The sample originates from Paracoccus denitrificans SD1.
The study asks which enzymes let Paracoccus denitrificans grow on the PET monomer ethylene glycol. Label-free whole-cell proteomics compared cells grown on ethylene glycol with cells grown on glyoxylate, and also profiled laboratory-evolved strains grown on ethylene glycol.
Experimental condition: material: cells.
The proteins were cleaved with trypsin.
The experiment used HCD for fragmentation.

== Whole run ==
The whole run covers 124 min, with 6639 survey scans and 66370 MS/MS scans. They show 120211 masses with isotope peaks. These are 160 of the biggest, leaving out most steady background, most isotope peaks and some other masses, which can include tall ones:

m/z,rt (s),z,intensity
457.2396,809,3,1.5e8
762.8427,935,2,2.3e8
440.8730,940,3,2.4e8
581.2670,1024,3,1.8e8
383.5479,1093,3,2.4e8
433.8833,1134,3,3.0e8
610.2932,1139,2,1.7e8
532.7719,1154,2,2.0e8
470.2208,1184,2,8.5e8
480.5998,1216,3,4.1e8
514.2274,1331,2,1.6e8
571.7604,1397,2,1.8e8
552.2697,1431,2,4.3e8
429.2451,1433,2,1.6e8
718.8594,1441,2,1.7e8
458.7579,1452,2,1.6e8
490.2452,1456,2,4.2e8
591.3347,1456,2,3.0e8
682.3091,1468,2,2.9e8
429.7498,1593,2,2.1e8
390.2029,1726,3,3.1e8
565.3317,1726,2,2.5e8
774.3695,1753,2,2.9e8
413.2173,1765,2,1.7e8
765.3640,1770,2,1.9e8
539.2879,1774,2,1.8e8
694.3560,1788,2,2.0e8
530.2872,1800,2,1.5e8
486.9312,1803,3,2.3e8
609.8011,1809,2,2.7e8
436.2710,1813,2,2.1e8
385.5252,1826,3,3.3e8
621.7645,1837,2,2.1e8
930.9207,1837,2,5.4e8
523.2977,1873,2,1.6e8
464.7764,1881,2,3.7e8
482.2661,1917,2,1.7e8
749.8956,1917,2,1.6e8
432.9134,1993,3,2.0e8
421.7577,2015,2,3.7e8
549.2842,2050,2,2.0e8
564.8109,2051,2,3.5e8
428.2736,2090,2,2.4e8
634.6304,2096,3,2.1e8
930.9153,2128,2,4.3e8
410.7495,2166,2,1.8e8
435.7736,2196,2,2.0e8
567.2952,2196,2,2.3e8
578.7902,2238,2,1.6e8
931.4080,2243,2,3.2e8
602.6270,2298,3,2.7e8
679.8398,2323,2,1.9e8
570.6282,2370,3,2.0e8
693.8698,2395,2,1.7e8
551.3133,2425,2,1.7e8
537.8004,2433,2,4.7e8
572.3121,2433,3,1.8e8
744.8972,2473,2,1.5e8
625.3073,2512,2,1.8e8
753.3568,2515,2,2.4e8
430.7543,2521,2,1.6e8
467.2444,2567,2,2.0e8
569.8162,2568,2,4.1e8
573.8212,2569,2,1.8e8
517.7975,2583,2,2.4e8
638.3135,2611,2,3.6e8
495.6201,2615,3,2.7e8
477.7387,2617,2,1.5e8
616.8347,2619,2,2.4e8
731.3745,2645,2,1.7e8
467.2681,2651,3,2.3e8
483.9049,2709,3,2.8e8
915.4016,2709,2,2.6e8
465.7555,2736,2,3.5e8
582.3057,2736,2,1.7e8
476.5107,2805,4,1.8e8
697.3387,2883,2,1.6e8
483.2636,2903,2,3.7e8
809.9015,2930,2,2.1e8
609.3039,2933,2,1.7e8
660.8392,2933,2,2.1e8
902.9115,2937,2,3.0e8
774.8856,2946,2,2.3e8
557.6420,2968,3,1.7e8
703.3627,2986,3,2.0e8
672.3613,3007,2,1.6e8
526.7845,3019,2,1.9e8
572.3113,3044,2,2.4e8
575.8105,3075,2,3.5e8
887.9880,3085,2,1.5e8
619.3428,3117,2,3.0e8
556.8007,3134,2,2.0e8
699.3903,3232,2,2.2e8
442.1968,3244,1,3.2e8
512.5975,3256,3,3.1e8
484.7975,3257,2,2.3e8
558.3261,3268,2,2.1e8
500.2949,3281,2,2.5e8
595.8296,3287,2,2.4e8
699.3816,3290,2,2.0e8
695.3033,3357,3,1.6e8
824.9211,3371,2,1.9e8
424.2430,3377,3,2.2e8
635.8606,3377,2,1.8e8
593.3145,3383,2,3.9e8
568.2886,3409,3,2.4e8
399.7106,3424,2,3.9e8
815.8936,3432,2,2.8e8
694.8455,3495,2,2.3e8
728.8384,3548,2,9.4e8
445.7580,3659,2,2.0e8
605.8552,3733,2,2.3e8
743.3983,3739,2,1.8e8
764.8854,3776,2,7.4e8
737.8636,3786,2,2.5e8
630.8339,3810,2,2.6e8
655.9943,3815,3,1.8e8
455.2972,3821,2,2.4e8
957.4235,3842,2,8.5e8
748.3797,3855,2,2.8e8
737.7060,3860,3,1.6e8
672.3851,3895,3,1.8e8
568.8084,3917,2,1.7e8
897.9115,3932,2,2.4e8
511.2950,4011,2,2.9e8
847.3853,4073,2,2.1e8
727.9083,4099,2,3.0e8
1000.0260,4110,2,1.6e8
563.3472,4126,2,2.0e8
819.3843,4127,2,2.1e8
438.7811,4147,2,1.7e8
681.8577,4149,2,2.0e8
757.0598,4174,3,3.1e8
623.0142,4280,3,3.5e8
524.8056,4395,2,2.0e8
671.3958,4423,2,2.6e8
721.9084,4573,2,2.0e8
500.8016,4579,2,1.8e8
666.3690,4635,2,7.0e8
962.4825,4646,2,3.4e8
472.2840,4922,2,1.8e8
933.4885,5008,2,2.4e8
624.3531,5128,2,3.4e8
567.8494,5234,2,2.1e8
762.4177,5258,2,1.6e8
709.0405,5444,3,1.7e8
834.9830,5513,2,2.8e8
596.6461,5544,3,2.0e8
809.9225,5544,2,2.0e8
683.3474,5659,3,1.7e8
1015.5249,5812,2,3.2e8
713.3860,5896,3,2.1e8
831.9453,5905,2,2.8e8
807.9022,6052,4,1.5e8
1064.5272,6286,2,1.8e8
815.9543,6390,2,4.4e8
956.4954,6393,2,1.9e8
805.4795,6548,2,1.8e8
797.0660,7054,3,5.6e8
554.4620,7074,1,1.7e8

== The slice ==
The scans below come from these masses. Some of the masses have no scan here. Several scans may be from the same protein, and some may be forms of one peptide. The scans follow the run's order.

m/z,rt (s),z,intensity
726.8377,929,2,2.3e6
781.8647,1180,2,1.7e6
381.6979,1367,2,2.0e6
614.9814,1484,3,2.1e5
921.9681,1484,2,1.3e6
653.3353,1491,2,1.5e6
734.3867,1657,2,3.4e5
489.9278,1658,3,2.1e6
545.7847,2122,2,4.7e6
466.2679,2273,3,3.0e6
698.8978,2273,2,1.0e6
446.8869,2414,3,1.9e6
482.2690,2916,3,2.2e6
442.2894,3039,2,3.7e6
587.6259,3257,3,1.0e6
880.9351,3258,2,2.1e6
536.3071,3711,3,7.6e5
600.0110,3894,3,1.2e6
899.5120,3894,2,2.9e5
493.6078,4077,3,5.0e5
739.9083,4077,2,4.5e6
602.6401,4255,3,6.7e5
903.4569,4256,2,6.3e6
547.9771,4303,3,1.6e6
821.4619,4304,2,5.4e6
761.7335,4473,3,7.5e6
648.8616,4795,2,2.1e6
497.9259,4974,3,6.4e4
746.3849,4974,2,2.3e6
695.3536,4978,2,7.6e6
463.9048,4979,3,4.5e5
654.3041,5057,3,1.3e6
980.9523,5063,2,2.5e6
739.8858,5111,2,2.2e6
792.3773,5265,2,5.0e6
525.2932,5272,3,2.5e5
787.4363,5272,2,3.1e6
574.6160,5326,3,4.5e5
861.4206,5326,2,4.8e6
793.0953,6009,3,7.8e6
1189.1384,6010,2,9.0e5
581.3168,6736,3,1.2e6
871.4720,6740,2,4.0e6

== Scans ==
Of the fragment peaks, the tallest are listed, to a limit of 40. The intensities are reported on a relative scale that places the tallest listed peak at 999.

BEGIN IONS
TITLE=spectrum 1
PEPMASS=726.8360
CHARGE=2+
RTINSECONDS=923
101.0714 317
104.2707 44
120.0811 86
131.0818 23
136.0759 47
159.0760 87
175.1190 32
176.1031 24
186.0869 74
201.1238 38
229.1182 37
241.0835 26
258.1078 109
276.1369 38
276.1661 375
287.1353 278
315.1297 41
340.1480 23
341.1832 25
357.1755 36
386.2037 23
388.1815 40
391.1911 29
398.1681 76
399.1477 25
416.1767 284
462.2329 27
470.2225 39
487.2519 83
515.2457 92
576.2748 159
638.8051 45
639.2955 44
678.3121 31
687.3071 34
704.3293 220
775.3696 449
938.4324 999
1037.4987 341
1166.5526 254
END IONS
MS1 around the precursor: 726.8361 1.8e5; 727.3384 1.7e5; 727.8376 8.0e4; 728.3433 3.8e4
Peptide: TGQEVYAQNADTR
P(correct): 99%
Source protein: Serine-type D-Ala-D-Ala carboxypeptidase (Pden_1757, A1B2W0)
Marked peaks:
175.1190 → y1
276.1661 → y2
391.1911 → y3
462.2329 → y4
576.2748 → y5
704.3293 → y6
775.3696 → y7
938.4324 → y8
1037.4987 → y9
1166.5526 → y10
159.0760 → b2
287.1353 → b3
416.1767 → b4
515.2457 → b5
678.3121 → b6
687.3071 → y6-NH3
638.8051 → y11-H2O++
639.2955 → y11-NH3++
398.1681 → b4-H2O
399.1477 → b4-NH3
131.0818 → a2
388.1815 → a4
487.2519 → a5
186.0869 → internal-GQ
201.1238 → internal-EV-CO
229.1182 → internal-EV
258.1078 → internal-QE
315.1297 → internal-GQE
357.1755 → internal-QEV
101.0714 → imm Q
136.0759 → imm Y

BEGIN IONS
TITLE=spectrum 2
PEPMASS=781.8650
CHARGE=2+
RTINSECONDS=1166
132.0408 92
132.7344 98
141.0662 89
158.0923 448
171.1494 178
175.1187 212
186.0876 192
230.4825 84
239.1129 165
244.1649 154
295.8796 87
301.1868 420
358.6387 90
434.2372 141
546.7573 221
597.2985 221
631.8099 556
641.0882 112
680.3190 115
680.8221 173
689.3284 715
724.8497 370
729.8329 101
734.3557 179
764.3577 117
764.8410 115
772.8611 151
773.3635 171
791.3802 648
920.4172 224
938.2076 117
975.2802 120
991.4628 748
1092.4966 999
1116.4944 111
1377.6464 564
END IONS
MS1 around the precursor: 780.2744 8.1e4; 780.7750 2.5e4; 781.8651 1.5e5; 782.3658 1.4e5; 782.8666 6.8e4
Peptide: NAN(deam)GLTAEGHYSTAR
P(correct): 90%
Source protein: Serine-type D-Ala-D-Ala carboxypeptidase (Pden_1757, A1B2W0)
Marked peaks:
175.1187 → y1
434.2372 → y4
597.2985 → y5
734.3557 → y6
791.3802 → y7
920.4172 → y8
991.4628 → y9
1092.4966 → y10
546.7573 → y10++
631.8099 → y12++
1377.6464 → y13
689.3284 → y13++
724.8497 → y14++
186.0876 → b2
680.3190 → y13-H2O++
680.8221 → y13-NH3++
158.0923 → a2
772.8611 → p-H2O++
773.3635 → p-NH3++

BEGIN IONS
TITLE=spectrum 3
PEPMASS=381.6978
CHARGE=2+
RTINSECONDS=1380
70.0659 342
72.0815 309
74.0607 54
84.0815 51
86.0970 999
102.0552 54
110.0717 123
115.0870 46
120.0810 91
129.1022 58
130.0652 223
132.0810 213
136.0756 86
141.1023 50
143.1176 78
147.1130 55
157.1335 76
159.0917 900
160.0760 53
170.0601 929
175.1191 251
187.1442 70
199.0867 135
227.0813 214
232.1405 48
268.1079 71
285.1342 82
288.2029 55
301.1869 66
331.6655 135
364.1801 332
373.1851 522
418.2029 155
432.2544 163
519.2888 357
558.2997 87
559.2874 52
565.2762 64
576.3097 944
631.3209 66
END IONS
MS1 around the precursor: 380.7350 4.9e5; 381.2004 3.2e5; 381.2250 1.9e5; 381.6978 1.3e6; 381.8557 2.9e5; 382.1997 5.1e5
Peptide: WGSGSLR
P(correct): 99%
Source protein: Glycine--tRNA ligase beta subunit (glyS, A1AZF8)
Marked peaks:
175.1191 → y1
288.2029 → y2
432.2544 → y4
519.2888 → y5
576.3097 → y6
558.2997 → y6-H2O
559.2874 → y6-NH3
373.1851 → p-NH3++
86.0970 → imm L/I
159.0917 → imm W

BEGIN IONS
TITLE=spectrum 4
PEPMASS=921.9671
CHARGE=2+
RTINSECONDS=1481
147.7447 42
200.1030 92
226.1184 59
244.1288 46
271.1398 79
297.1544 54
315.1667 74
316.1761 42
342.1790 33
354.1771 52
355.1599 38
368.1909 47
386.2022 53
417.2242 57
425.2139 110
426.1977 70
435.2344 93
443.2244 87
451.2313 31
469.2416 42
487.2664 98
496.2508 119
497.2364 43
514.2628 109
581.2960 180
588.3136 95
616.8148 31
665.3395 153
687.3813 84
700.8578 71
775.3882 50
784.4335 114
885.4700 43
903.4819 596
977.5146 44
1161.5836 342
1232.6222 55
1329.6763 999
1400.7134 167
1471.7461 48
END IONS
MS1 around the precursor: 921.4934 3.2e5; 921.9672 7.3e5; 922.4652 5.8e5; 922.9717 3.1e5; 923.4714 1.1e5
Peptide: AQATAAPAPSGGGSTLTASAR
P(correct): 90%
Source protein: Serine-type D-Ala-D-Ala carboxypeptidase (Pden_1757, A1B2W0)
Marked peaks:
1161.5836 → y13
581.2960 → y13++
1232.6222 → y14
616.8148 → y14++
1329.6763 → y15
665.3395 → y15++
1400.7134 → y16
700.8578 → y16++
1471.7461 → y17
200.1030 → b2
271.1398 → b3
443.2244 → b5
514.2628 → b6
487.2664 → y5-H2O
354.1771 → b4-H2O
355.1599 → b4-NH3
425.2139 → b5-H2O
426.1977 → b5-NH3
496.2508 → b6-H2O
497.2364 → b6-NH3
226.1184 → internal-ATA-H2O
244.1288 → internal-ATA
315.1667 → internal-ATAA

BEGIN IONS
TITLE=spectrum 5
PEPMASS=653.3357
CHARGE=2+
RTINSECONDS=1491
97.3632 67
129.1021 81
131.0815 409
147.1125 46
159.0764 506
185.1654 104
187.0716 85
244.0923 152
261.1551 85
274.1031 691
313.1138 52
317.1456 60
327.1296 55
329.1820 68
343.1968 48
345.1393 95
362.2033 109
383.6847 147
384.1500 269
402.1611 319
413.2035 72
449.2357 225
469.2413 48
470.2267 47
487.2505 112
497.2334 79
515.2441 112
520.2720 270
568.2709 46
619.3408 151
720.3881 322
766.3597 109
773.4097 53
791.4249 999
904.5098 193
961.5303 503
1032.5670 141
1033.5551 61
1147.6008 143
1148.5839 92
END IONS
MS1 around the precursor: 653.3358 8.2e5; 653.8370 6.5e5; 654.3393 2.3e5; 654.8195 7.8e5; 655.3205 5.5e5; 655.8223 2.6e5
Peptide: SADAGIATVASTNK
P(correct): 99%
Source protein: Serine-type D-Ala-D-Ala carboxypeptidase (Pden_1757, A1B2W0)
Marked peaks:
147.1125 → y1
261.1551 → y2
362.2033 → y3
449.2357 → y4
520.2720 → y5
619.3408 → y6
720.3881 → y7
791.4249 → y8
904.5098 → y9
961.5303 → y10
1032.5670 → y11
1147.6008 → y12
159.0764 → b2
274.1031 → b3
345.1393 → b4
402.1611 → b5
515.2441 → b6
129.1021 → y1-H2O
773.4097 → y8-H2O
327.1296 → b4-H2O
384.1500 → b5-H2O
497.2334 → b6-H2O
568.2709 → b7-H2O
131.0815 → a2
317.1456 → a4
487.2505 → a6
187.0716 → internal-AD
244.0923 → internal-DAG
343.1968 → internal-GIAT

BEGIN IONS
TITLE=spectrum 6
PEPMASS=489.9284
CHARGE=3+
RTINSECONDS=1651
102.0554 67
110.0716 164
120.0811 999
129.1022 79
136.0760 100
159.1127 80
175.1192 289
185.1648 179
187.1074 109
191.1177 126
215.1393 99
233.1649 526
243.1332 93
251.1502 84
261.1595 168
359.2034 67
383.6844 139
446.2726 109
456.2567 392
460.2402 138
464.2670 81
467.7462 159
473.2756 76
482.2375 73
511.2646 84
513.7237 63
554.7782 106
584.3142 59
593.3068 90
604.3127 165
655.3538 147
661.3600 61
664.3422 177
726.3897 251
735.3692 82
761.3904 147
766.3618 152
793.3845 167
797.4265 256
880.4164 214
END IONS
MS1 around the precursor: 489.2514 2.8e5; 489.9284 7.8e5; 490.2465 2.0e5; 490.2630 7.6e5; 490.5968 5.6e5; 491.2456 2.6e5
Peptide: FLVSSHAAAQPPSR
P(correct): 99%
Source protein: Serine-type D-Ala-D-Ala carboxypeptidase (Pden_1757, A1B2W0)
Marked peaks:
175.1192 → y1
359.2034 → y3
456.2567 → y4
584.3142 → y5
655.3538 → y6
726.3897 → y7
797.4265 → y8
467.7462 → y9++
511.2646 → y10++
554.7782 → y11++
604.3127 → y12++
261.1595 → b2
233.1649 → a2
110.0716 → imm H
120.0811 → imm F
Likely interfering peptide: VSEAEAFAR, charge 2, m/z 490.25; its peaks: b2 187.1074, y5 593.3068, y6 664.3422, y7 793.3845, y8 880.4164

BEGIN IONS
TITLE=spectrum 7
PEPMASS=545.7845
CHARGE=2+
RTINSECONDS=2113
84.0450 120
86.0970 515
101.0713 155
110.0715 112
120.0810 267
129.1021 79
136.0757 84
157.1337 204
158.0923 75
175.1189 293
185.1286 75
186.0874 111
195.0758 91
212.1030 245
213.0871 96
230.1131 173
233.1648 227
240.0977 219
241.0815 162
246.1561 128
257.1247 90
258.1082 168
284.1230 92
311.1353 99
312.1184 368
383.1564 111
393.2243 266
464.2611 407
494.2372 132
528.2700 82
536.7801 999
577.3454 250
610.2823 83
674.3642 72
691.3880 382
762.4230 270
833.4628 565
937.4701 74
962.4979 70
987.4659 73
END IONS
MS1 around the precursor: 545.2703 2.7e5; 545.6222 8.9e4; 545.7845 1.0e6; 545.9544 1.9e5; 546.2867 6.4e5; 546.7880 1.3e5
Peptide: QEAANLAFAR
P(correct): 99%
Source protein: Glycine--tRNA ligase beta subunit (glyS, A1AZF8)
Marked peaks:
175.1189 → y1
246.1561 → y2
393.2243 → y3
464.2611 → y4
577.3454 → y5
691.3880 → y6
762.4230 → y7
833.4628 → y8
962.4979 → y9
258.1082 → b2
158.0923 → y1-NH3
674.3642 → y6-NH3
240.0977 → b2-H2O
241.0815 → b2-NH3
311.1353 → b3-H2O
312.1184 → b3-NH3
383.1564 → b4-NH3
610.2823 → b6-NH3
101.0713 → a1
230.1131 → a2
536.7801 → p-H2O++
157.1337 → internal-LA-CO
185.1286 → internal-LA
186.0874 → internal-AN
257.1247 → internal-AAN
84.0450 → imm E-H2O
86.0970 → imm L/I
120.0810 → imm F

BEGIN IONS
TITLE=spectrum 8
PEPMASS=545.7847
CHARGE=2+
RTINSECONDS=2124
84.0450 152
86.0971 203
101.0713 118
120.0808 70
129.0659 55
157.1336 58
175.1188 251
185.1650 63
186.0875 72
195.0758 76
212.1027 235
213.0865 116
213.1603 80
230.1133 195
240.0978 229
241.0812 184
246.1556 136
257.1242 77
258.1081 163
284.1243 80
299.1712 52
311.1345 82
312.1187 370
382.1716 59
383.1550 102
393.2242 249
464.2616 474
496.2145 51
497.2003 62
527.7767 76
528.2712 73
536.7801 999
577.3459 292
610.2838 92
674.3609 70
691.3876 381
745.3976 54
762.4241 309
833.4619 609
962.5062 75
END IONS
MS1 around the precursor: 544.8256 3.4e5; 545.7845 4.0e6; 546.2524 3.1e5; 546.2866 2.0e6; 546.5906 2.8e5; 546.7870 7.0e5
Same precursor as scan 7 and at about the same time. Recurring here: scan 7's y2, y3, y4, y5, y6, y7, y8 and y9.
Peptide: QEAANLAFAR
P(correct): 99%
Source protein: Glycine--tRNA ligase beta subunit (glyS, A1AZF8)
Marked peaks:
175.1188 → y1
246.1556 → y2
393.2242 → y3
464.2616 → y4
577.3459 → y5
691.3876 → y6
762.4241 → y7
833.4619 → y8
962.5062 → y9
258.1081 → b2
674.3609 → y6-NH3
745.3976 → y7-NH3
240.0978 → b2-H2O
241.0812 → b2-NH3
311.1345 → b3-H2O
312.1187 → b3-NH3
382.1716 → b4-H2O
383.1550 → b4-NH3
496.2145 → b5-H2O
497.2003 → b5-NH3
610.2838 → b6-NH3
101.0713 → a1
230.1133 → a2
536.7801 → p-H2O++
186.0875 → internal-AN
257.1242 → internal-AAN
299.1712 → internal-ANL
84.0450 → imm E-H2O
86.0971 → imm L/I
120.0808 → imm F

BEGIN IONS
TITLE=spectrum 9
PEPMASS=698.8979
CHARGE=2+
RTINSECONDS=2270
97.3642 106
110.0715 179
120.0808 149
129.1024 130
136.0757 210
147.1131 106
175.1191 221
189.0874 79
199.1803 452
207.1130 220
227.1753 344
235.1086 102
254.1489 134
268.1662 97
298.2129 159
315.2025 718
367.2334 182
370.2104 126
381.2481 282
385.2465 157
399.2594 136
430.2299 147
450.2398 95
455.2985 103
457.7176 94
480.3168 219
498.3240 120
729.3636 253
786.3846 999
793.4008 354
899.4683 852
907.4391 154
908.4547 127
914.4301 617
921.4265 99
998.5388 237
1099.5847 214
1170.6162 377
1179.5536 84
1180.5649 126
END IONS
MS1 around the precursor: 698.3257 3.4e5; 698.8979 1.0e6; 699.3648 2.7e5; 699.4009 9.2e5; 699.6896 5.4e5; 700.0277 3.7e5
Peptide: IIATVLGGTSTAHR
P(correct): 99%
Source protein: Serine-type D-Ala-D-Ala carboxypeptidase (Pden_1757, A1B2W0)
Marked peaks:
175.1191 → y1
729.3636 → y7
786.3846 → y8
899.4683 → y9
450.2398 → y9++
998.5388 → y10
1099.5847 → y11
1170.6162 → y12
227.1753 → b2
298.2129 → b3
399.2594 → b4
498.3240 → b5
381.2481 → b4-H2O
480.3168 → b5-H2O
199.1803 → a2
189.0874 → internal-TS
385.2465 → internal-IATV
110.0715 → imm H

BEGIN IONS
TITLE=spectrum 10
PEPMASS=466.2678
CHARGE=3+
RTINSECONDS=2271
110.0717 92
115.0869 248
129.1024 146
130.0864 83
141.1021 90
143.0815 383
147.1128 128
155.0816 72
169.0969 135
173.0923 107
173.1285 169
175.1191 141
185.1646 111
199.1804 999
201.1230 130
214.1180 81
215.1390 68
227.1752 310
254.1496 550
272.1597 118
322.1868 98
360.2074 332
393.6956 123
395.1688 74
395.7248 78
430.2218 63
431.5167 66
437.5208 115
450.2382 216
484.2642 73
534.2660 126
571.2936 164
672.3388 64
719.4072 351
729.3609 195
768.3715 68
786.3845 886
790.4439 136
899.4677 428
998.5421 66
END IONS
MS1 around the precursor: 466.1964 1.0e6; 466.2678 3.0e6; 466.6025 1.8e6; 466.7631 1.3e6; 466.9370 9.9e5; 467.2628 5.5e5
Same neutral mass as scan 9, at another charge and at about the same time. Shared peaks include that scan's b2, y1, y7, y8, y9, y9++ and y10.
Peptide: IIATVLGGTSTAHR
P(correct): 99%
Source protein: Serine-type D-Ala-D-Ala carboxypeptidase (Pden_1757, A1B2W0)
Marked peaks:
175.1191 → y1
484.2642 → y4
571.2936 → y5
672.3388 → y6
729.3609 → y7
786.3845 → y8
393.6956 → y8++
899.4677 → y9
450.2382 → y9++
998.5421 → y10
227.1752 → b2
768.3715 → y8-H2O
199.1804 → a2
155.0816 → internal-AT-H2O
173.0923 → internal-AT
173.1285 → internal-TV-CO
201.1230 → internal-TV
254.1496 → internal-ATV-H2O
272.1597 → internal-ATV
110.0717 → imm H

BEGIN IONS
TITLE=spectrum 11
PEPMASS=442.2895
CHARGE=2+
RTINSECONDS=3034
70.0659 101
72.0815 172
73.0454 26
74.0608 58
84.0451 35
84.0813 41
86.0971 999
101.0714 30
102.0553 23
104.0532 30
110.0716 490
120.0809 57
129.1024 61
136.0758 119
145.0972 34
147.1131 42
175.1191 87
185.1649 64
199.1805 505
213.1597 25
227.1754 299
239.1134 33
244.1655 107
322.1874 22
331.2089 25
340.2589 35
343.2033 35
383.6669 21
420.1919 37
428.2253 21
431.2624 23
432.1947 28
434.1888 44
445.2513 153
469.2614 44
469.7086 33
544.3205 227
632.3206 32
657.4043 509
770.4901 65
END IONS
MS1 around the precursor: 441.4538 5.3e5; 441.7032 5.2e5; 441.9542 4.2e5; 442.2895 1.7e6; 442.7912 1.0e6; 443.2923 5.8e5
Peptide: LLLVNGVR
P(correct): 98%
Source protein: Glycine--tRNA ligase beta subunit (glyS, A1AZF8)
Marked peaks:
175.1191 → y1
331.2089 → y3
445.2513 → y4
544.3205 → y5
657.4043 → y6
770.4901 → y7
227.1754 → b2
340.2589 → b3
428.2253 → y4-NH3
199.1805 → a2
185.1649 → internal-LV-CO
213.1597 → internal-LV
72.0815 → imm V
86.0971 → imm L/I

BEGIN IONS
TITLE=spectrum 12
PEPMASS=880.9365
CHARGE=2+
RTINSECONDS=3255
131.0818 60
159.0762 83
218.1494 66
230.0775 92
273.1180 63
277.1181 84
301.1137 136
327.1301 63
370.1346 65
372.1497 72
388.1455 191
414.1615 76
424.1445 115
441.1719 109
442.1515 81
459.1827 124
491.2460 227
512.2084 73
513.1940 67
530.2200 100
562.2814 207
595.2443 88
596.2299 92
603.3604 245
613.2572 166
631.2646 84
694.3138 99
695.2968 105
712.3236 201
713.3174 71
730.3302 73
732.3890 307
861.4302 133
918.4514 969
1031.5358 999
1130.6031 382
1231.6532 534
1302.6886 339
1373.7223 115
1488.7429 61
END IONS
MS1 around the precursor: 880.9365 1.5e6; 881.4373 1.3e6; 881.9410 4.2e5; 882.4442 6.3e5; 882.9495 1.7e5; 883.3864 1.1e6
Peptide: SANDAATVIGEGLAGSEAK
P(correct): 99%
Source protein: Serine-type D-Ala-D-Ala carboxypeptidase (Pden_1757, A1B2W0)
Marked peaks:
218.1494 → y2
491.2460 → y5
562.2814 → y6
732.3890 → y8
861.4302 → y9
918.4514 → y10
1031.5358 → y11
1130.6031 → y12
1231.6532 → y13
1302.6886 → y14
1373.7223 → y15
1488.7429 → y16
159.0762 → b2
273.1180 → b3
388.1455 → b4
459.1827 → b5
530.2200 → b6
631.2646 → b7
730.3302 → b8
370.1346 → b4-H2O
441.1719 → b5-H2O
442.1515 → b5-NH3
512.2084 → b6-H2O
513.1940 → b6-NH3
613.2572 → b7-H2O
712.3236 → b8-H2O
131.0818 → a2
230.0775 → internal-ND
301.1137 → internal-AND
372.1497 → internal-ANDA

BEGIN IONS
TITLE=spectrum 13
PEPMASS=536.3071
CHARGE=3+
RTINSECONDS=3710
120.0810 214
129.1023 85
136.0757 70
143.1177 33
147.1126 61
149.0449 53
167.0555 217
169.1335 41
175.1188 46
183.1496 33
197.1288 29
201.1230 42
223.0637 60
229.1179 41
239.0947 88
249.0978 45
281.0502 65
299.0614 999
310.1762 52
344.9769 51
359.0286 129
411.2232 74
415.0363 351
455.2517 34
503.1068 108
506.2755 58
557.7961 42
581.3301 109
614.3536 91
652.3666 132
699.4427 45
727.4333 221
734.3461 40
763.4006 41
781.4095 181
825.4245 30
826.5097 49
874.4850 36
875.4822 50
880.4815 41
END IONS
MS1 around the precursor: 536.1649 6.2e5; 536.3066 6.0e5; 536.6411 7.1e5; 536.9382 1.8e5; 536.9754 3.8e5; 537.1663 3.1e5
Peptide: KLVTDGLVEAGLTYK
P(correct): 99%
Source protein: Glycine--tRNA ligase beta subunit (glyS, A1AZF8)
Marked peaks:
147.1126 → y1
310.1762 → y2
411.2232 → y3
581.3301 → y5
652.3666 → y6
781.4095 → y7
880.4815 → y8
614.3536 → b6
727.4333 → b7
826.5097 → b8
129.1023 → y1-H2O
763.4006 → y7-H2O
699.4427 → a7
136.0757 → imm Y

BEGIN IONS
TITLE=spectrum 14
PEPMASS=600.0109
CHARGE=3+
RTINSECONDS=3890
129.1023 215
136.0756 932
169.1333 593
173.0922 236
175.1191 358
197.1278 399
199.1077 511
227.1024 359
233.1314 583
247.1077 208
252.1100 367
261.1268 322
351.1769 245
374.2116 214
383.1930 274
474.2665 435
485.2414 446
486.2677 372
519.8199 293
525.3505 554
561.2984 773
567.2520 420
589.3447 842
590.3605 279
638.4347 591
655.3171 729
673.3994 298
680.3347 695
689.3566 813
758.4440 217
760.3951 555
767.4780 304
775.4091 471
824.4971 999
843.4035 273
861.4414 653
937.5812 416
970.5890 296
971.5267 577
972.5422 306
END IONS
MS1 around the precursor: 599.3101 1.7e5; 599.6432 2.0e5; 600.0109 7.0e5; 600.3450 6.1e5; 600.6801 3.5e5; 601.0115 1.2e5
Peptide: RLALAIEGLTAQSPTTR
P(correct): 99%
Source protein: Glycine--tRNA ligase beta subunit (glyS, A1AZF8)
Marked peaks:
175.1191 → y1
474.2665 → y4
561.2984 → y5
689.3566 → y6
760.3951 → y7
861.4414 → y8
525.3505 → b5
638.4347 → b6
767.4780 → b7
824.4971 → b8
937.5812 → b9
519.8199 → b10++

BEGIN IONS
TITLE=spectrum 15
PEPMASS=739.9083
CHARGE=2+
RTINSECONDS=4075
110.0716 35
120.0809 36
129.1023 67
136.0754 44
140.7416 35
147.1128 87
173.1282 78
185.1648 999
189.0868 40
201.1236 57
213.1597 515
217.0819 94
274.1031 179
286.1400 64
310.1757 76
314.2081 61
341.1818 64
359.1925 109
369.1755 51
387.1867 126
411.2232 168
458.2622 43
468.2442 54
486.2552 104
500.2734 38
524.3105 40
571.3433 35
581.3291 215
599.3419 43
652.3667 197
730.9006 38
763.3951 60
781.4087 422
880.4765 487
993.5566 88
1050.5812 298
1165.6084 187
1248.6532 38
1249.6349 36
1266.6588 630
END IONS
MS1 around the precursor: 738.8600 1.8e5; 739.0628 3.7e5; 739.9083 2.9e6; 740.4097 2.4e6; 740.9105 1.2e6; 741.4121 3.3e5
Compared with scan 13, the neutral mass is about 128.10 Da lighter. The peaks in common include scan 13's y1, y2, y3, y5, y6, y7 and y8. Shifted by that mass: scan 13's b6 to 486.2552 (b5 here), b7 to 599.3419 (b6 here).
Peptide: LVTDGLVEAGLTYK
P(correct): 99%
Source protein: Glycine--tRNA ligase beta subunit (glyS, A1AZF8)
Marked peaks:
147.1128 → y1
310.1757 → y2
411.2232 → y3
524.3105 → y4
581.3291 → y5
652.3667 → y6
781.4087 → y7
880.4765 → y8
993.5566 → y9
1050.5812 → y10
1165.6084 → y11
1266.6588 → y12
213.1597 → b2
314.2081 → b3
486.2552 → b5
599.3419 → b6
129.1023 → y1-H2O
763.3951 → y7-H2O
1248.6532 → y12-H2O
1249.6349 → y12-NH3
468.2442 → b5-H2O
185.1648 → a2
458.2622 → a5
571.3433 → a6
730.9006 → p-H2O++
173.1282 → internal-VT-CO
189.0868 → internal-TD-CO
201.1236 → internal-VT
217.0819 → internal-TD
274.1031 → internal-TDG
286.1400 → internal-DGL
387.1867 → internal-TDGL
136.0754 → imm Y

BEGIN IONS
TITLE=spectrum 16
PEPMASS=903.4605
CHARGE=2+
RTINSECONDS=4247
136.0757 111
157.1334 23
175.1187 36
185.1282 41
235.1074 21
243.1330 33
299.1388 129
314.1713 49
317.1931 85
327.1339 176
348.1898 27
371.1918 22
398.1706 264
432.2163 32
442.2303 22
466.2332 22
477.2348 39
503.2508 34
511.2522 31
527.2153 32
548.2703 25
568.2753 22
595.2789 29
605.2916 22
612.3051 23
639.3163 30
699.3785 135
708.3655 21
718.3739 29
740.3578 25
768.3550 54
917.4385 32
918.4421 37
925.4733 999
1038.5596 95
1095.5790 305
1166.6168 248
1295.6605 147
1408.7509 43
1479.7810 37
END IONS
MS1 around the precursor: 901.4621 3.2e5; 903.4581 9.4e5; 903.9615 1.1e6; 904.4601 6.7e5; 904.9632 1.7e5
Peptide: YYALEAGLPEPVADAAR
P(correct): 99%
Source protein: Glycine--tRNA ligase beta subunit (glyS, A1AZF8)
Marked peaks:
175.1187 → y1
317.1931 → y3
432.2163 → y4
699.3785 → y7
925.4733 → y9
1038.5596 → y10
1095.5790 → y11
1166.6168 → y12
1295.6605 → y13
1408.7509 → y14
1479.7810 → y15
327.1339 → b2
398.1706 → b3
511.2522 → b4
768.3550 → b7
299.1388 → a2
740.3578 → a7
157.1334 → internal-AL-CO
185.1282 → internal-AL
235.1074 → internal-YA
243.1330 → internal-LE
314.1713 → internal-ALE
348.1898 → internal-YAL
371.1918 → internal-LEAG
477.2348 → internal-YALE
136.0757 → imm Y

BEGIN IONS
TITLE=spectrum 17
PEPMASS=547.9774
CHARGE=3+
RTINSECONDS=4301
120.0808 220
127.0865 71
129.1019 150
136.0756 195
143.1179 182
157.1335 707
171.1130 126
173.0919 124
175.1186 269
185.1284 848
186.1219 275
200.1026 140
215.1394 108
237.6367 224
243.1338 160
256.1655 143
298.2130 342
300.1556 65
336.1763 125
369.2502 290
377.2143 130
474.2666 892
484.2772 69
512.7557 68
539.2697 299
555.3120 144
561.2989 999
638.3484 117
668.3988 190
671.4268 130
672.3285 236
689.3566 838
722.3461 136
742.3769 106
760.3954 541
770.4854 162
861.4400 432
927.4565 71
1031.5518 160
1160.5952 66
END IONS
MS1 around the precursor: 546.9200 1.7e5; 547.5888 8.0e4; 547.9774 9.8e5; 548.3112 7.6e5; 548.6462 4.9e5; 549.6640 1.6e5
Relative to scan 14, the neutral mass is about 156.10 Da lighter. Recurring here: that scan's y1, y4, y5, y6, y7 and y8. Shifted by that mass: that scan's b5 to 369.2502 (b4 here), b8 to 668.3988 (b7 here).
Peptide: LALAIEGLTAQSPTTR
P(correct): 99%
Source protein: Glycine--tRNA ligase beta subunit (glyS, A1AZF8)
Marked peaks:
175.1186 → y1
377.2143 → y3
474.2666 → y4
237.6367 → y4++
561.2989 → y5
689.3566 → y6
760.3954 → y7
861.4400 → y8
1031.5518 → y10
1160.5952 → y11
185.1284 → b2
298.2130 → b3
369.2502 → b4
668.3988 → b7
672.3285 → y6-NH3
336.1763 → y6-H2O++
742.3769 → y7-H2O
157.1335 → a2
143.1179 → internal-GL-CO
171.1130 → internal-GL
173.0919 → internal-TA
200.1026 → internal-AQ
215.1394 → internal-LT
243.1338 → internal-IE
256.1655 → internal-ALA
300.1556 → internal-IEG

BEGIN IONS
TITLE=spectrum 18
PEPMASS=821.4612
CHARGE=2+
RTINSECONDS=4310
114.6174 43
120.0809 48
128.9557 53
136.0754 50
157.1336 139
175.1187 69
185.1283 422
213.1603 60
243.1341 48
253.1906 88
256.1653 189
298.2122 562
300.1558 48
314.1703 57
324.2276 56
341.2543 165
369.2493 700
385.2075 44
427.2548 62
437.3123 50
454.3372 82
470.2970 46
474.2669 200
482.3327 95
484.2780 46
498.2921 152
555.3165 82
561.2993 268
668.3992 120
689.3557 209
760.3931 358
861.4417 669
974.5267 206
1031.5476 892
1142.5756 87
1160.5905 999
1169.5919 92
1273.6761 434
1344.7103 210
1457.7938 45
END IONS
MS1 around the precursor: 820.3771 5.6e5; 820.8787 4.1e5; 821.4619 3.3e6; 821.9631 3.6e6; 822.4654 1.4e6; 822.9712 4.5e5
The same neutral mass as scan 17, in a different charge state and at about the same time. The peaks in common include scan 17's y1, y4, y5, y6, y7, y8, y10 and y11.
Peptide: LALAIEGLTAQSPTTR
P(correct): 99%
Source protein: Glycine--tRNA ligase beta subunit (glyS, A1AZF8)
Marked peaks:
175.1187 → y1
474.2669 → y4
561.2993 → y5
689.3557 → y6
760.3931 → y7
861.4417 → y8
974.5267 → y9
1031.5476 → y10
1160.5905 → y11
1273.6761 → y12
1344.7103 → y13
1457.7938 → y14
185.1283 → b2
298.2122 → b3
369.2493 → b4
482.3327 → b5
668.3992 → b7
1142.5756 → y11-H2O
157.1336 → a2
341.2543 → a4
454.3372 → a5
243.1341 → internal-IE
256.1653 → internal-ALA
300.1558 → internal-IEG
314.1703 → internal-AIE
427.2548 → internal-LAIE

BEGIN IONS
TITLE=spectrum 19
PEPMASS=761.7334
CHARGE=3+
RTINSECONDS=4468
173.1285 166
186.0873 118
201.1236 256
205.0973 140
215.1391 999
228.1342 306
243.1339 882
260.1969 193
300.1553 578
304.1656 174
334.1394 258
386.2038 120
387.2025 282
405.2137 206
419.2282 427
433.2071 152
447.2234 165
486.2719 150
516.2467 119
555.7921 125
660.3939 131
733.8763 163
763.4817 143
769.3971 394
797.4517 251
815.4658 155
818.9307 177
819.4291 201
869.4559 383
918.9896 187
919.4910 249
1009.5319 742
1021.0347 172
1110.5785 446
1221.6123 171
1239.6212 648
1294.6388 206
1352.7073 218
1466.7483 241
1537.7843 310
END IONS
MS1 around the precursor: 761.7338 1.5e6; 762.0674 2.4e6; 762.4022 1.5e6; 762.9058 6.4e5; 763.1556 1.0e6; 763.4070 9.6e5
Peptide: IEGFVTVANIETPDHGETILK
P(correct): 99%
Source protein: Glycine--tRNA ligase beta subunit (glyS, A1AZF8)
Marked peaks:
260.1969 → y2
660.3939 → y6
797.4517 → y7
1009.5319 → y9
1110.5785 → y10
555.7921 → y10++
1239.6212 → y11
1352.7073 → y12
1466.7483 → y13
733.8763 → y13++
1537.7843 → y14
769.3971 → y14++
818.9307 → y15++
869.4559 → y16++
918.9896 → y17++
1021.0347 → y19++
243.1339 → b2
300.1553 → b3
447.2234 → b4
1221.6123 → y11-H2O
215.1391 → a2
419.2282 → a4
173.1285 → internal-VT-CO
186.0873 → internal-AN
201.1236 → internal-VT
205.0973 → internal-GF
228.1342 → internal-NI
304.1656 → internal-GFV
334.1394 → internal-EGF
386.2038 → internal-TVAN
405.2137 → internal-GFVT
433.2071 → internal-EGFV
819.4291 → y15++ 13C
919.4910 → y17++ 13C

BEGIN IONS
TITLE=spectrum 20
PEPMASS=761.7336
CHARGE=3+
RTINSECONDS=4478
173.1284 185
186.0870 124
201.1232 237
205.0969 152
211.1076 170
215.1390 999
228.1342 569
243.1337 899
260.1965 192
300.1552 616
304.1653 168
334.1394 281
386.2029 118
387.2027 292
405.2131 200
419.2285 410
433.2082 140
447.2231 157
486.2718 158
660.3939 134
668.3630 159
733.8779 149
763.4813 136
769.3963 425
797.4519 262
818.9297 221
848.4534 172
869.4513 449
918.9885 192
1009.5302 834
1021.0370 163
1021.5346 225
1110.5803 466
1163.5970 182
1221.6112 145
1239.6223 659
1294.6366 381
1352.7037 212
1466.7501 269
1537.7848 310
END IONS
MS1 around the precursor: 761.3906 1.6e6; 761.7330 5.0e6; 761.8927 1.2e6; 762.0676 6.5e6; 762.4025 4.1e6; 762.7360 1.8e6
Same precursor as scan 19 and at about the same time. Recurring here: scan 19's y13, y13++, y14, y14++, y15++, y16++, y17++ and y19++.
Peptide: IEGFVTVANIETPDHGETILK
P(correct): 99%
Source protein: Glycine--tRNA ligase beta subunit (glyS, A1AZF8)
Marked peaks:
260.1965 → y2
660.3939 → y6
797.4519 → y7
1009.5302 → y9
1110.5803 → y10
1239.6223 → y11
1352.7037 → y12
1466.7501 → y13
733.8779 → y13++
1537.7848 → y14
769.3963 → y14++
818.9297 → y15++
869.4513 → y16++
918.9885 → y17++
1021.0370 → y19++
243.1337 → b2
300.1552 → b3
447.2231 → b4
1221.6112 → y11-H2O
215.1390 → a2
419.2285 → a4
173.1284 → internal-VT-CO
186.0870 → internal-AN
201.1232 → internal-VT
205.0969 → internal-GF
228.1342 → internal-NI
304.1653 → internal-GFV
334.1394 → internal-EGF
386.2029 → internal-TVAN
405.2131 → internal-GFVT
433.2082 → internal-EGFV
1021.5346 → y19++ 13C

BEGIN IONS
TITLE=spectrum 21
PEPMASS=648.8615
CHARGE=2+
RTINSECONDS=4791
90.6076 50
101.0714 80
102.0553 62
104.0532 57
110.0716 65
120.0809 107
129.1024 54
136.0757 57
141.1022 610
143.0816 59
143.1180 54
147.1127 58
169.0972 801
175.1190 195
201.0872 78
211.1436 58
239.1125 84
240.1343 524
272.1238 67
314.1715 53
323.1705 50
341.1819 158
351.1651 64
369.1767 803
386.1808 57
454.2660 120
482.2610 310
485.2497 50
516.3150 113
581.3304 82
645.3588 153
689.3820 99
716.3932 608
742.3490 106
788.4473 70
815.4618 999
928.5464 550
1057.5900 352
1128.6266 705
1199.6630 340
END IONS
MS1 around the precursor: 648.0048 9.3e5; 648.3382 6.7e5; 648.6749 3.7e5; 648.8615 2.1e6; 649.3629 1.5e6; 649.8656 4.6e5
Peptide: PAAEIVAEVLER
P(correct): 99%
Source protein: Glycine--tRNA ligase beta subunit (glyS, A1AZF8)
Marked peaks:
175.1190 → y1
516.3150 → y4
645.3588 → y5
716.3932 → y6
815.4618 → y7
928.5464 → y8
1057.5900 → y9
1128.6266 → y10
1199.6630 → y11
169.0972 → b2
240.1343 → b3
369.1767 → b4
482.2610 → b5
581.3304 → b6
351.1651 → b4-H2O
141.1022 → a2
341.1819 → a4
454.2660 → a5
143.0816 → internal-AA
201.0872 → internal-AE
272.1238 → internal-AAE
314.1715 → internal-AEI
102.0553 → imm E

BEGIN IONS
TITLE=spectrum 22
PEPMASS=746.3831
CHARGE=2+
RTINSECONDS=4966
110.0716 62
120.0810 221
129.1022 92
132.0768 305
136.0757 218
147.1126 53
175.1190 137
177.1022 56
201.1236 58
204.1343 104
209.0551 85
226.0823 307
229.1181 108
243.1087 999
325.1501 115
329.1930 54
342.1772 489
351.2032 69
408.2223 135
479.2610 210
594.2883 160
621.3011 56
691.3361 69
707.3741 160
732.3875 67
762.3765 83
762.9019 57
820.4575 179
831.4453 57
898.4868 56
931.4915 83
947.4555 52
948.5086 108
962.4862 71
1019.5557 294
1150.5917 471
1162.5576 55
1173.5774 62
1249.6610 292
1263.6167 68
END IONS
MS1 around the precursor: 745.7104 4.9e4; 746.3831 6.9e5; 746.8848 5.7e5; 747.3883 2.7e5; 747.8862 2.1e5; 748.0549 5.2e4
Peptide: NQVMAQLLDAGFGK
P(correct): 99%
Source protein: Serine-type D-Ala-D-Ala carboxypeptidase (Pden_1757, A1B2W0)
Marked peaks:
147.1126 → y1
204.1343 → y2
351.2032 → y3
408.2223 → y4
479.2610 → y5
594.2883 → y6
707.3741 → y7
820.4575 → y8
948.5086 → y9
1019.5557 → y10
1150.5917 → y11
1249.6610 → y12
243.1087 → b2
342.1772 → b3
898.4868 → b8
129.1022 → y1-H2O
931.4915 → y9-NH3
226.0823 → b2-NH3
325.1501 → b3-NH3
201.1236 → internal-LD-CO
229.1181 → internal-LD
120.0810 → imm F

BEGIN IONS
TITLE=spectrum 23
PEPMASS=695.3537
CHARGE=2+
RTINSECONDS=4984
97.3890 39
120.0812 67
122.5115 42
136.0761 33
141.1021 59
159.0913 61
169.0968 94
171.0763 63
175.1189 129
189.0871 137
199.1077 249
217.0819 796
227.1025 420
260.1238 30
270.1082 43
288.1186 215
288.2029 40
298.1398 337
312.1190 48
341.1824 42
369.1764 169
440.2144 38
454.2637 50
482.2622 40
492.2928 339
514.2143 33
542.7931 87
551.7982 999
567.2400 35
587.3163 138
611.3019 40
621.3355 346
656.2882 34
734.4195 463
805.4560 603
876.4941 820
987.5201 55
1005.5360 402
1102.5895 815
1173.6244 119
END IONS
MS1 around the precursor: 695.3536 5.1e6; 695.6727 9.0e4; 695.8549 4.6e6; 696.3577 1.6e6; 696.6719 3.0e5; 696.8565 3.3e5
Peptide: TDAPEAALEGFLR
P(correct): 99%
Source protein: Glycine--tRNA ligase beta subunit (glyS, A1AZF8)
Marked peaks:
175.1189 → y1
288.2029 → y2
492.2928 → y4
621.3355 → y5
734.4195 → y6
805.4560 → y7
876.4941 → y8
1005.5360 → y9
1102.5895 → y10
551.7982 → y10++
1173.6244 → y11
587.3163 → y11++
217.0819 → b2
288.1186 → b3
514.2143 → b5
656.2882 → b7
987.5201 → y9-H2O
542.7931 → y10-H2O++
270.1082 → b3-H2O
567.2400 → b6-H2O
189.0871 → a2
260.1238 → a3
141.1021 → internal-AP-CO
169.0968 → internal-AP
199.1077 → internal-PE-CO
227.1025 → internal-PE
298.1398 → internal-APE
369.1764 → internal-APEA
482.2622 → internal-PEAAL
611.3019 → internal-PEAALE
120.0812 → imm F

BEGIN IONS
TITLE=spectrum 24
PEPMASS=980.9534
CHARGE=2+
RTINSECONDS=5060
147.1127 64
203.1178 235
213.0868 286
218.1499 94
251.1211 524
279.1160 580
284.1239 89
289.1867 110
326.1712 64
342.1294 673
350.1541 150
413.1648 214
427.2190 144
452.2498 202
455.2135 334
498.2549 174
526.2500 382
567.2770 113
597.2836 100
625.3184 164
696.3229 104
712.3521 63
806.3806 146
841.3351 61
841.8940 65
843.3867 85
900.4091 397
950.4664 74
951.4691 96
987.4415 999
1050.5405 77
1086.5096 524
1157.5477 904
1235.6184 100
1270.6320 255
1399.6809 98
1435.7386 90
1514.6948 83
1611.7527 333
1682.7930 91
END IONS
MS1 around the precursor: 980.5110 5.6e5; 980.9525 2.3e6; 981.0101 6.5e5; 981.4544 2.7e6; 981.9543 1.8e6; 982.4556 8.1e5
Peptide: FMAPDEIAVSGFEDYAAK
P(correct): 99%
Source protein: Glycine--tRNA ligase beta subunit (glyS, A1AZF8)
Marked peaks:
147.1127 → y1
218.1499 → y2
289.1867 → y3
452.2498 → y4
567.2770 → y5
696.3229 → y6
843.3867 → y7
900.4091 → y8
987.4415 → y9
1086.5096 → y10
1157.5477 → y11
1270.6320 → y12
1399.6809 → y13
1514.6948 → y14
1611.7527 → y15
806.3806 → y15++
1682.7930 → y16
841.8940 → y16++
279.1160 → b2
350.1541 → b3
251.1211 → a2
213.0868 → internal-PD
284.1239 → internal-APD
342.1294 → internal-PDE
413.1648 → internal-APDE
455.2135 → internal-PDEI
526.2500 → internal-PDEIA
625.3184 → internal-PDEIAV

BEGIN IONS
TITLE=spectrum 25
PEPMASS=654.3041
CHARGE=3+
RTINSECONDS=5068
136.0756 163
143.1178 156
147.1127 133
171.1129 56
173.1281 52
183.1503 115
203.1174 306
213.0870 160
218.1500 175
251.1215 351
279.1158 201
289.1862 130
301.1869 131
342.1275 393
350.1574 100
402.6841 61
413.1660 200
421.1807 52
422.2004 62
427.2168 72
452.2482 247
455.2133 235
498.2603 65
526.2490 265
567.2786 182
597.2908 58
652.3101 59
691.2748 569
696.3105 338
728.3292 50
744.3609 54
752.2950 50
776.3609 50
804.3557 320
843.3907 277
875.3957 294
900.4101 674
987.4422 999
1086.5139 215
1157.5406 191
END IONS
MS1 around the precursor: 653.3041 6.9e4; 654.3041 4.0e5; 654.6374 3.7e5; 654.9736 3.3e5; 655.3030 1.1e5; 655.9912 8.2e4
The same neutral mass as scan 24, in a different charge state and at about the same time. The peaks in common include that scan's y4, y5, y6, y7, y8, y9, y10 and y11.
Peptide: FMAPDEIAVSGFEDYAAK
P(correct): 99%
Source protein: Glycine--tRNA ligase beta subunit (glyS, A1AZF8)
Marked peaks:
147.1127 → y1
218.1500 → y2
289.1862 → y3
452.2482 → y4
567.2786 → y5
696.3105 → y6
843.3907 → y7
422.2004 → y7++
900.4101 → y8
987.4422 → y9
1086.5139 → y10
1157.5406 → y11
279.1158 → b2
350.1574 → b3
691.2748 → b6
804.3557 → b7
875.3957 → b8
251.1215 → a2
776.3609 → a7
143.1178 → internal-AV-CO
171.1129 → internal-AV
213.0870 → internal-PD
342.1275 → internal-PDE
413.1660 → internal-APDE
455.2133 → internal-PDEI
526.2490 → internal-PDEIA
136.0756 → imm Y

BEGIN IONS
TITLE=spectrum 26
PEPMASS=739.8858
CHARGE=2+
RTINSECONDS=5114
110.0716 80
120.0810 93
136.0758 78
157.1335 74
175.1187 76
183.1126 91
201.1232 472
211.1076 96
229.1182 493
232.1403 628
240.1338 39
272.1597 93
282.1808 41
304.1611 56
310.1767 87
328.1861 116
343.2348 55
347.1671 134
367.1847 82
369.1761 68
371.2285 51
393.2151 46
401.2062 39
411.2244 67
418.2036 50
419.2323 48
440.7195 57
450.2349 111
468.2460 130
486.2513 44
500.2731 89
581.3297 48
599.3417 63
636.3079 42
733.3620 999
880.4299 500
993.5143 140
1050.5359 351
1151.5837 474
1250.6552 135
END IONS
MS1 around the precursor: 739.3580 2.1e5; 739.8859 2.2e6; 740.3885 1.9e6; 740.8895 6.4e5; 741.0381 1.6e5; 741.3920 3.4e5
Peptide: unidentified

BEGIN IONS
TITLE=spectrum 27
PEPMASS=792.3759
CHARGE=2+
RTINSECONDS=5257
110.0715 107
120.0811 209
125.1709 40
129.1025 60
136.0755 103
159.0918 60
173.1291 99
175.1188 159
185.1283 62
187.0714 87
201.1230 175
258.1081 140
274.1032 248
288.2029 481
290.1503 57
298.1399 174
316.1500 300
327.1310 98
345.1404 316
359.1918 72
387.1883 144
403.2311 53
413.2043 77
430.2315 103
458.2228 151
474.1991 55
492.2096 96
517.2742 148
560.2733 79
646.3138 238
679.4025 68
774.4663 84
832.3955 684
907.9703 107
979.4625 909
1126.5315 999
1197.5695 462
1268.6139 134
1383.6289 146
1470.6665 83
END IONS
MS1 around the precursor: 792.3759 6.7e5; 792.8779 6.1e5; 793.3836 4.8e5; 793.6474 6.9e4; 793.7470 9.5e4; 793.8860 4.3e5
Peptide: LSDAAFFWENDLR
P(correct): 99%
Source protein: Glycine--tRNA ligase beta subunit (glyS, A1AZF8)
Marked peaks:
175.1188 → y1
288.2029 → y2
403.2311 → y3
517.2742 → y4
646.3138 → y5
832.3955 → y6
979.4625 → y7
1126.5315 → y8
1197.5695 → y9
1268.6139 → y10
1383.6289 → y11
1470.6665 → y12
201.1230 → b2
316.1500 → b3
387.1883 → b4
458.2228 → b5
298.1399 → b3-H2O
173.1291 → a2
359.1918 → a4
430.2315 → a5
187.0714 → internal-DA
258.1081 → internal-DAA
274.1032 → internal-SDA
290.1503 → internal-AAF
345.1404 → internal-SDAA
120.0811 → imm F
159.0918 → imm W

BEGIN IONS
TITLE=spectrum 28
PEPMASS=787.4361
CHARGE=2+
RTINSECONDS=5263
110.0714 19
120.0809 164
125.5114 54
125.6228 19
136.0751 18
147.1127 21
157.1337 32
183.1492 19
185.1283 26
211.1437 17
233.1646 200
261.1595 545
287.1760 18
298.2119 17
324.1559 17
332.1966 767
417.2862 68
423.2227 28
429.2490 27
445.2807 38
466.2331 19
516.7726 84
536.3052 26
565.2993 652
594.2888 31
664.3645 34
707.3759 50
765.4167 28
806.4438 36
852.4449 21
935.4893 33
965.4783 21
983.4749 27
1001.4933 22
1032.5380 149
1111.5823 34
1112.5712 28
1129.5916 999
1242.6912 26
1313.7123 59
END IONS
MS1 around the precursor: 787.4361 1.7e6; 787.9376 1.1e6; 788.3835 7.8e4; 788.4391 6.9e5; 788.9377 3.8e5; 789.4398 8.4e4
Peptide: FLALPPEVLQTSMK
P(correct): 99%
Source protein: Glycine--tRNA ligase beta subunit (glyS, A1AZF8)
Marked peaks:
147.1127 → y1
466.2331 → y4
594.2888 → y5
707.3759 → y6
806.4438 → y7
935.4893 → y8
1032.5380 → y9
516.7726 → y9++
1129.5916 → y10
565.2993 → y10++
1313.7123 → y12
261.1595 → b2
332.1966 → b3
445.2807 → b4
1111.5823 → y10-H2O
1112.5712 → y10-NH3
233.1646 → a2
417.2862 → a4
157.1337 → internal-LA-CO
183.1492 → internal-LP-CO
185.1283 → internal-LA
211.1437 → internal-LP
298.2119 → internal-LAL
324.1559 → internal-PPE
423.2227 → internal-PPEV
536.3052 → internal-PPEVL
664.3645 → internal-PPEVLQ
120.0809 → imm F

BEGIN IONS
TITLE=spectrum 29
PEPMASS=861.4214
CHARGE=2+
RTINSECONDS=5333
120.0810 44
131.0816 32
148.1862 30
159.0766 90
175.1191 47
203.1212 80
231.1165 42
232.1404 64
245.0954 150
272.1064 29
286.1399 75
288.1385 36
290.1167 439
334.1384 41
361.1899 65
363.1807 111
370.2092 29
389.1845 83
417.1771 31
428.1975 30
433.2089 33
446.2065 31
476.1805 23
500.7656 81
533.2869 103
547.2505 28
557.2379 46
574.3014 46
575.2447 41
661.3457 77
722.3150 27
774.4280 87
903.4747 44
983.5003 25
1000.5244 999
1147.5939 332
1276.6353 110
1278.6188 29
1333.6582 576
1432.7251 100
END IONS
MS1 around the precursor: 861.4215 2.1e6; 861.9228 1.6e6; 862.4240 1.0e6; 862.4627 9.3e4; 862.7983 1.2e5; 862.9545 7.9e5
Peptide: SAMVGEFPELQGIMGR
P(correct): 99%
Source protein: Glycine--tRNA ligase beta subunit (glyS, A1AZF8)
Marked peaks:
175.1191 → y1
232.1404 → y2
363.1807 → y3
533.2869 → y5
661.3457 → y6
774.4280 → y7
903.4747 → y8
1000.5244 → y9
500.7656 → y9++
1147.5939 → y10
574.3014 → y10++
1276.6353 → y11
1333.6582 → y12
1432.7251 → y13
159.0766 → b2
290.1167 → b3
389.1845 → b4
446.2065 → b5
575.2447 → b6
722.3150 → b7
983.5003 → y9-NH3
272.1064 → b3-H2O
428.1975 → b5-H2O
557.2379 → b6-H2O
131.0816 → a2
361.1899 → a4
547.2505 → a6
203.1212 → internal-MV-CO
231.1165 → internal-MV
286.1399 → internal-VGE
288.1385 → internal-MVG
334.1384 → internal-GEF
417.1771 → internal-MVGE
433.2089 → internal-VGEF
120.0810 → imm F

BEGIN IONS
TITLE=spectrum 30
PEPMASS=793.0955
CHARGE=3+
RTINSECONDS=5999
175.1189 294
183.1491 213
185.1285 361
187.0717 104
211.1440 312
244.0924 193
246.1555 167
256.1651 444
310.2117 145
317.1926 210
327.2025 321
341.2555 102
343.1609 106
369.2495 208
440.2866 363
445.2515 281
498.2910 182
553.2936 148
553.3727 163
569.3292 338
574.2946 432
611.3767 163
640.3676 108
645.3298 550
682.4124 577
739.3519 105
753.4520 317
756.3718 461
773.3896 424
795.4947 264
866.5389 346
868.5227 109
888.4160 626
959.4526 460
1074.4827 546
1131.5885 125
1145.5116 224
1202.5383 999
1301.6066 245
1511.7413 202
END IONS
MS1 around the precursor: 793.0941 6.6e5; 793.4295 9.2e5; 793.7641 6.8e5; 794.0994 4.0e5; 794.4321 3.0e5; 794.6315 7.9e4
Peptide: IAALALEIAPLVGADADQAEQAAR
P(correct): 99%
Source protein: Glycine--tRNA ligase beta subunit (glyS, A1AZF8)
Marked peaks:
175.1189 → y1
246.1555 → y2
317.1926 → y3
445.2515 → y4
574.2946 → y5
645.3298 → y6
773.3896 → y7
888.4160 → y8
959.4526 → y9
1074.4827 → y10
1145.5116 → y11
1202.5383 → y12
1301.6066 → y13
1511.7413 → y15
756.3718 → y15++
185.1285 → b2
256.1651 → b3
369.2495 → b4
440.2866 → b5
553.3727 → b6
682.4124 → b7
795.4947 → b8
866.5389 → b9
341.2555 → a4
183.1491 → internal-PL-CO
187.0717 → internal-AD
211.1440 → internal-PL
244.0924 → internal-DQ
310.2117 → internal-PLV
327.2025 → internal-AALA
343.1609 → internal-VGAD
553.2936 → internal-PLVGAD

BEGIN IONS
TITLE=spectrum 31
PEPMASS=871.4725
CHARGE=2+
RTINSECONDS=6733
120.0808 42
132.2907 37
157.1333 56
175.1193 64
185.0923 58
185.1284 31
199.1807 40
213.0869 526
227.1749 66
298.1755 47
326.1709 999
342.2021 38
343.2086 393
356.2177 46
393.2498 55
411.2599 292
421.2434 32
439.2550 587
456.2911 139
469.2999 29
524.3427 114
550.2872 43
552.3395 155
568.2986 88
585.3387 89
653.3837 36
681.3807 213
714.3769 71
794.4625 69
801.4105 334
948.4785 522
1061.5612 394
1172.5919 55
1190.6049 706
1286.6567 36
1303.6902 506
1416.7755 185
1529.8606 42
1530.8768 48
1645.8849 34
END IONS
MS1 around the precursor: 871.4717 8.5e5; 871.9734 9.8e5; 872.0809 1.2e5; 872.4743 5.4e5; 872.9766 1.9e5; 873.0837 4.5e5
Peptide: PDLLIELFSEEIPAR
P(correct): 99%
Source protein: Glycine--tRNA ligase beta subunit (glyS, A1AZF8)
Marked peaks:
175.1193 → y1
343.2086 → y3
456.2911 → y4
585.3387 → y5
714.3769 → y6
801.4105 → y7
948.4785 → y8
1061.5612 → y9
1190.6049 → y10
1303.6902 → y11
1416.7755 → y12
1529.8606 → y13
213.0869 → b2
326.1709 → b3
439.2550 → b4
552.3395 → b5
681.3807 → b6
794.4625 → b7
1286.6567 → b11
1172.5919 → y10-H2O
421.2434 → b4-H2O
185.0923 → a2
298.1755 → a3
411.2599 → a4
524.3427 → a5
653.3837 → a6
199.1807 → internal-LL-CO
227.1749 → internal-LL
342.2021 → internal-DLL
356.2177 → internal-LIE
469.2999 → internal-LLIE
120.0808 → imm F
1530.8768 → y13 13C

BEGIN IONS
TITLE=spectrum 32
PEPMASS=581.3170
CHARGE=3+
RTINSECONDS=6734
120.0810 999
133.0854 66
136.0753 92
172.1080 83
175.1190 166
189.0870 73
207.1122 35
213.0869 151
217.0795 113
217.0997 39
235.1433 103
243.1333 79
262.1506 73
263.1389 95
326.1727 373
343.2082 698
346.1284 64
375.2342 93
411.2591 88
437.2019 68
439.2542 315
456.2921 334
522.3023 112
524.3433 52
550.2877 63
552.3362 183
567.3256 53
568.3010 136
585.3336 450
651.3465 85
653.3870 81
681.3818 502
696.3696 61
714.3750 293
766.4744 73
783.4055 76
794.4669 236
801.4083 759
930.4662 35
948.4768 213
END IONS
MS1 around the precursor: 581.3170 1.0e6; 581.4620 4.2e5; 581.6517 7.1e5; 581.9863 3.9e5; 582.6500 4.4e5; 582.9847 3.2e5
The same neutral mass as scan 31, at another charge and at about the same time. Recurring here: that scan's b7, y1, y3, y4, y5, y6, y7 and y8.
Peptide: PDLLIELFSEEIPAR
P(correct): 99%
Source protein: Glycine--tRNA ligase beta subunit (glyS, A1AZF8)
Marked peaks:
175.1190 → y1
343.2082 → y3
172.1080 → y3++
456.2921 → y4
585.3336 → y5
714.3750 → y6
801.4083 → y7
948.4768 → y8
213.0869 → b2
326.1727 → b3
439.2542 → b4
552.3362 → b5
681.3818 → b6
794.4669 → b7
567.3256 → y5-H2O
696.3696 → y6-H2O
783.4055 → y7-H2O
930.4662 → y8-H2O
411.2591 → a4
524.3433 → a5
653.3870 → a6
766.4744 → a7
189.0870 → internal-SE-CO
217.0795 → internal-SE
243.1333 → internal-IE
120.0810 → imm F

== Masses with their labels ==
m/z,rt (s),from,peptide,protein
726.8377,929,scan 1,TGQEVYAQNADTR,Serine-type D-Ala-D-Ala carboxypeptidase (A1B2W0)
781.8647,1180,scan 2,NAN(deam)GLTAEGHYSTAR,Serine-type D-Ala-D-Ala carboxypeptidase (A1B2W0)
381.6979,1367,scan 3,WGSGSLR,glyS
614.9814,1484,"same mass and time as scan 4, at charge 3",AQATAAPAPSGGGSTLTASAR,Serine-type D-Ala-D-Ala carboxypeptidase (A1B2W0)
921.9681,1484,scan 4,AQATAAPAPSGGGSTLTASAR,Serine-type D-Ala-D-Ala carboxypeptidase (A1B2W0)
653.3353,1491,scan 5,SADAGIATVASTNK,Serine-type D-Ala-D-Ala carboxypeptidase (A1B2W0)
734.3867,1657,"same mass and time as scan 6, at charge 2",FLVSSHAAAQPPSR,Serine-type D-Ala-D-Ala carboxypeptidase (A1B2W0)
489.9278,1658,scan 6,FLVSSHAAAQPPSR,Serine-type D-Ala-D-Ala carboxypeptidase (A1B2W0)
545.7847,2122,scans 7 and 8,QEAANLAFAR,glyS
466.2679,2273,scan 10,IIATVLGGTSTAHR,Serine-type D-Ala-D-Ala carboxypeptidase (A1B2W0)
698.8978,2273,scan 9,IIATVLGGTSTAHR,Serine-type D-Ala-D-Ala carboxypeptidase (A1B2W0)
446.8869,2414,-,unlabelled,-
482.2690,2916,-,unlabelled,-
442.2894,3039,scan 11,LLLVNGVR,glyS
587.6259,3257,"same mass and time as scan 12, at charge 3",SANDAATVIGEGLAGSEAK,Serine-type D-Ala-D-Ala carboxypeptidase (A1B2W0)
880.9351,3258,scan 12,SANDAATVIGEGLAGSEAK,Serine-type D-Ala-D-Ala carboxypeptidase (A1B2W0)
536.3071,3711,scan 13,KLVTDGLVEAGLTYK,glyS
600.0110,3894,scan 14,RLALAIEGLTAQSPTTR,glyS
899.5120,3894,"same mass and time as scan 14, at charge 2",RLALAIEGLTAQSPTTR,glyS
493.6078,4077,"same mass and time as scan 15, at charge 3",LVTDGLVEAGLTYK,glyS
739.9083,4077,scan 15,LVTDGLVEAGLTYK,glyS
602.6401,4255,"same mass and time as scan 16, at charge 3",YYALEAGLPEPVADAAR,glyS
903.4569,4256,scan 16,YYALEAGLPEPVADAAR,glyS
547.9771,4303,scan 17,LALAIEGLTAQSPTTR,glyS
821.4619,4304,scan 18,LALAIEGLTAQSPTTR,glyS
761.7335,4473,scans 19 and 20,IEGFVTVANIETPDHGETILK,glyS
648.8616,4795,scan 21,PAAEIVAEVLER,glyS
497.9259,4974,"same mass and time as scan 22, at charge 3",NQVMAQLLDAGFGK,Serine-type D-Ala-D-Ala carboxypeptidase (A1B2W0)
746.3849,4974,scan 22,NQVMAQLLDAGFGK,Serine-type D-Ala-D-Ala carboxypeptidase (A1B2W0)
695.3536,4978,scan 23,TDAPEAALEGFLR,glyS
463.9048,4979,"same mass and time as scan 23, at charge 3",TDAPEAALEGFLR,glyS
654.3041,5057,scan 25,FMAPDEIAVSGFEDYAAK,glyS
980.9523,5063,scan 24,FMAPDEIAVSGFEDYAAK,glyS
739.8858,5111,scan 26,unlabelled,-
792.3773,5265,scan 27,LSDAAFFWENDLR,glyS
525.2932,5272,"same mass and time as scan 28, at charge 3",FLALPPEVLQTSMK,glyS
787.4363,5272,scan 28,FLALPPEVLQTSMK,glyS
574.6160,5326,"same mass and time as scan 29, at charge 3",SAMVGEFPELQGIMGR,glyS
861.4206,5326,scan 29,SAMVGEFPELQGIMGR,glyS
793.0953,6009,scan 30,IAALALEIAPLVGADADQAEQAAR,glyS
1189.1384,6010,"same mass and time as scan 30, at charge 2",IAALALEIAPLVGADADQAEQAAR,glyS
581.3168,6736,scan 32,PDLLIELFSEEIPAR,glyS
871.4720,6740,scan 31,PDLLIELFSEEIPAR,glyS

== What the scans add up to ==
- Scans 1, 2, 4, 5, 6, 9, 10, 12 and 22: 8 peptides of Serine-type D-Ala-D-Ala carboxypeptidase (Pden_1757, A1B2W0). These scans cover residues 50-62, 92-105, 127-145, 166-180, 204-217, 252-279 and 348-368 of its 568 residues.
- Scans 3, 7, 8, 11, 13, 14, 15, 16, 17, 18, 19, 20, 21, 23, 24, 25, 27, 28, 29, 30, 31 and 32: 17 peptides of Glycine--tRNA ligase beta subunit (glyS, A1AZF8). These scans cover residues 2-16, 27-41, 51-67, 75-87, 117-128, 141-147, 186-203, 222-231, 263-276, 292-312, 322-334, 366-389, 397-429 and 488-495 of its 685 residues.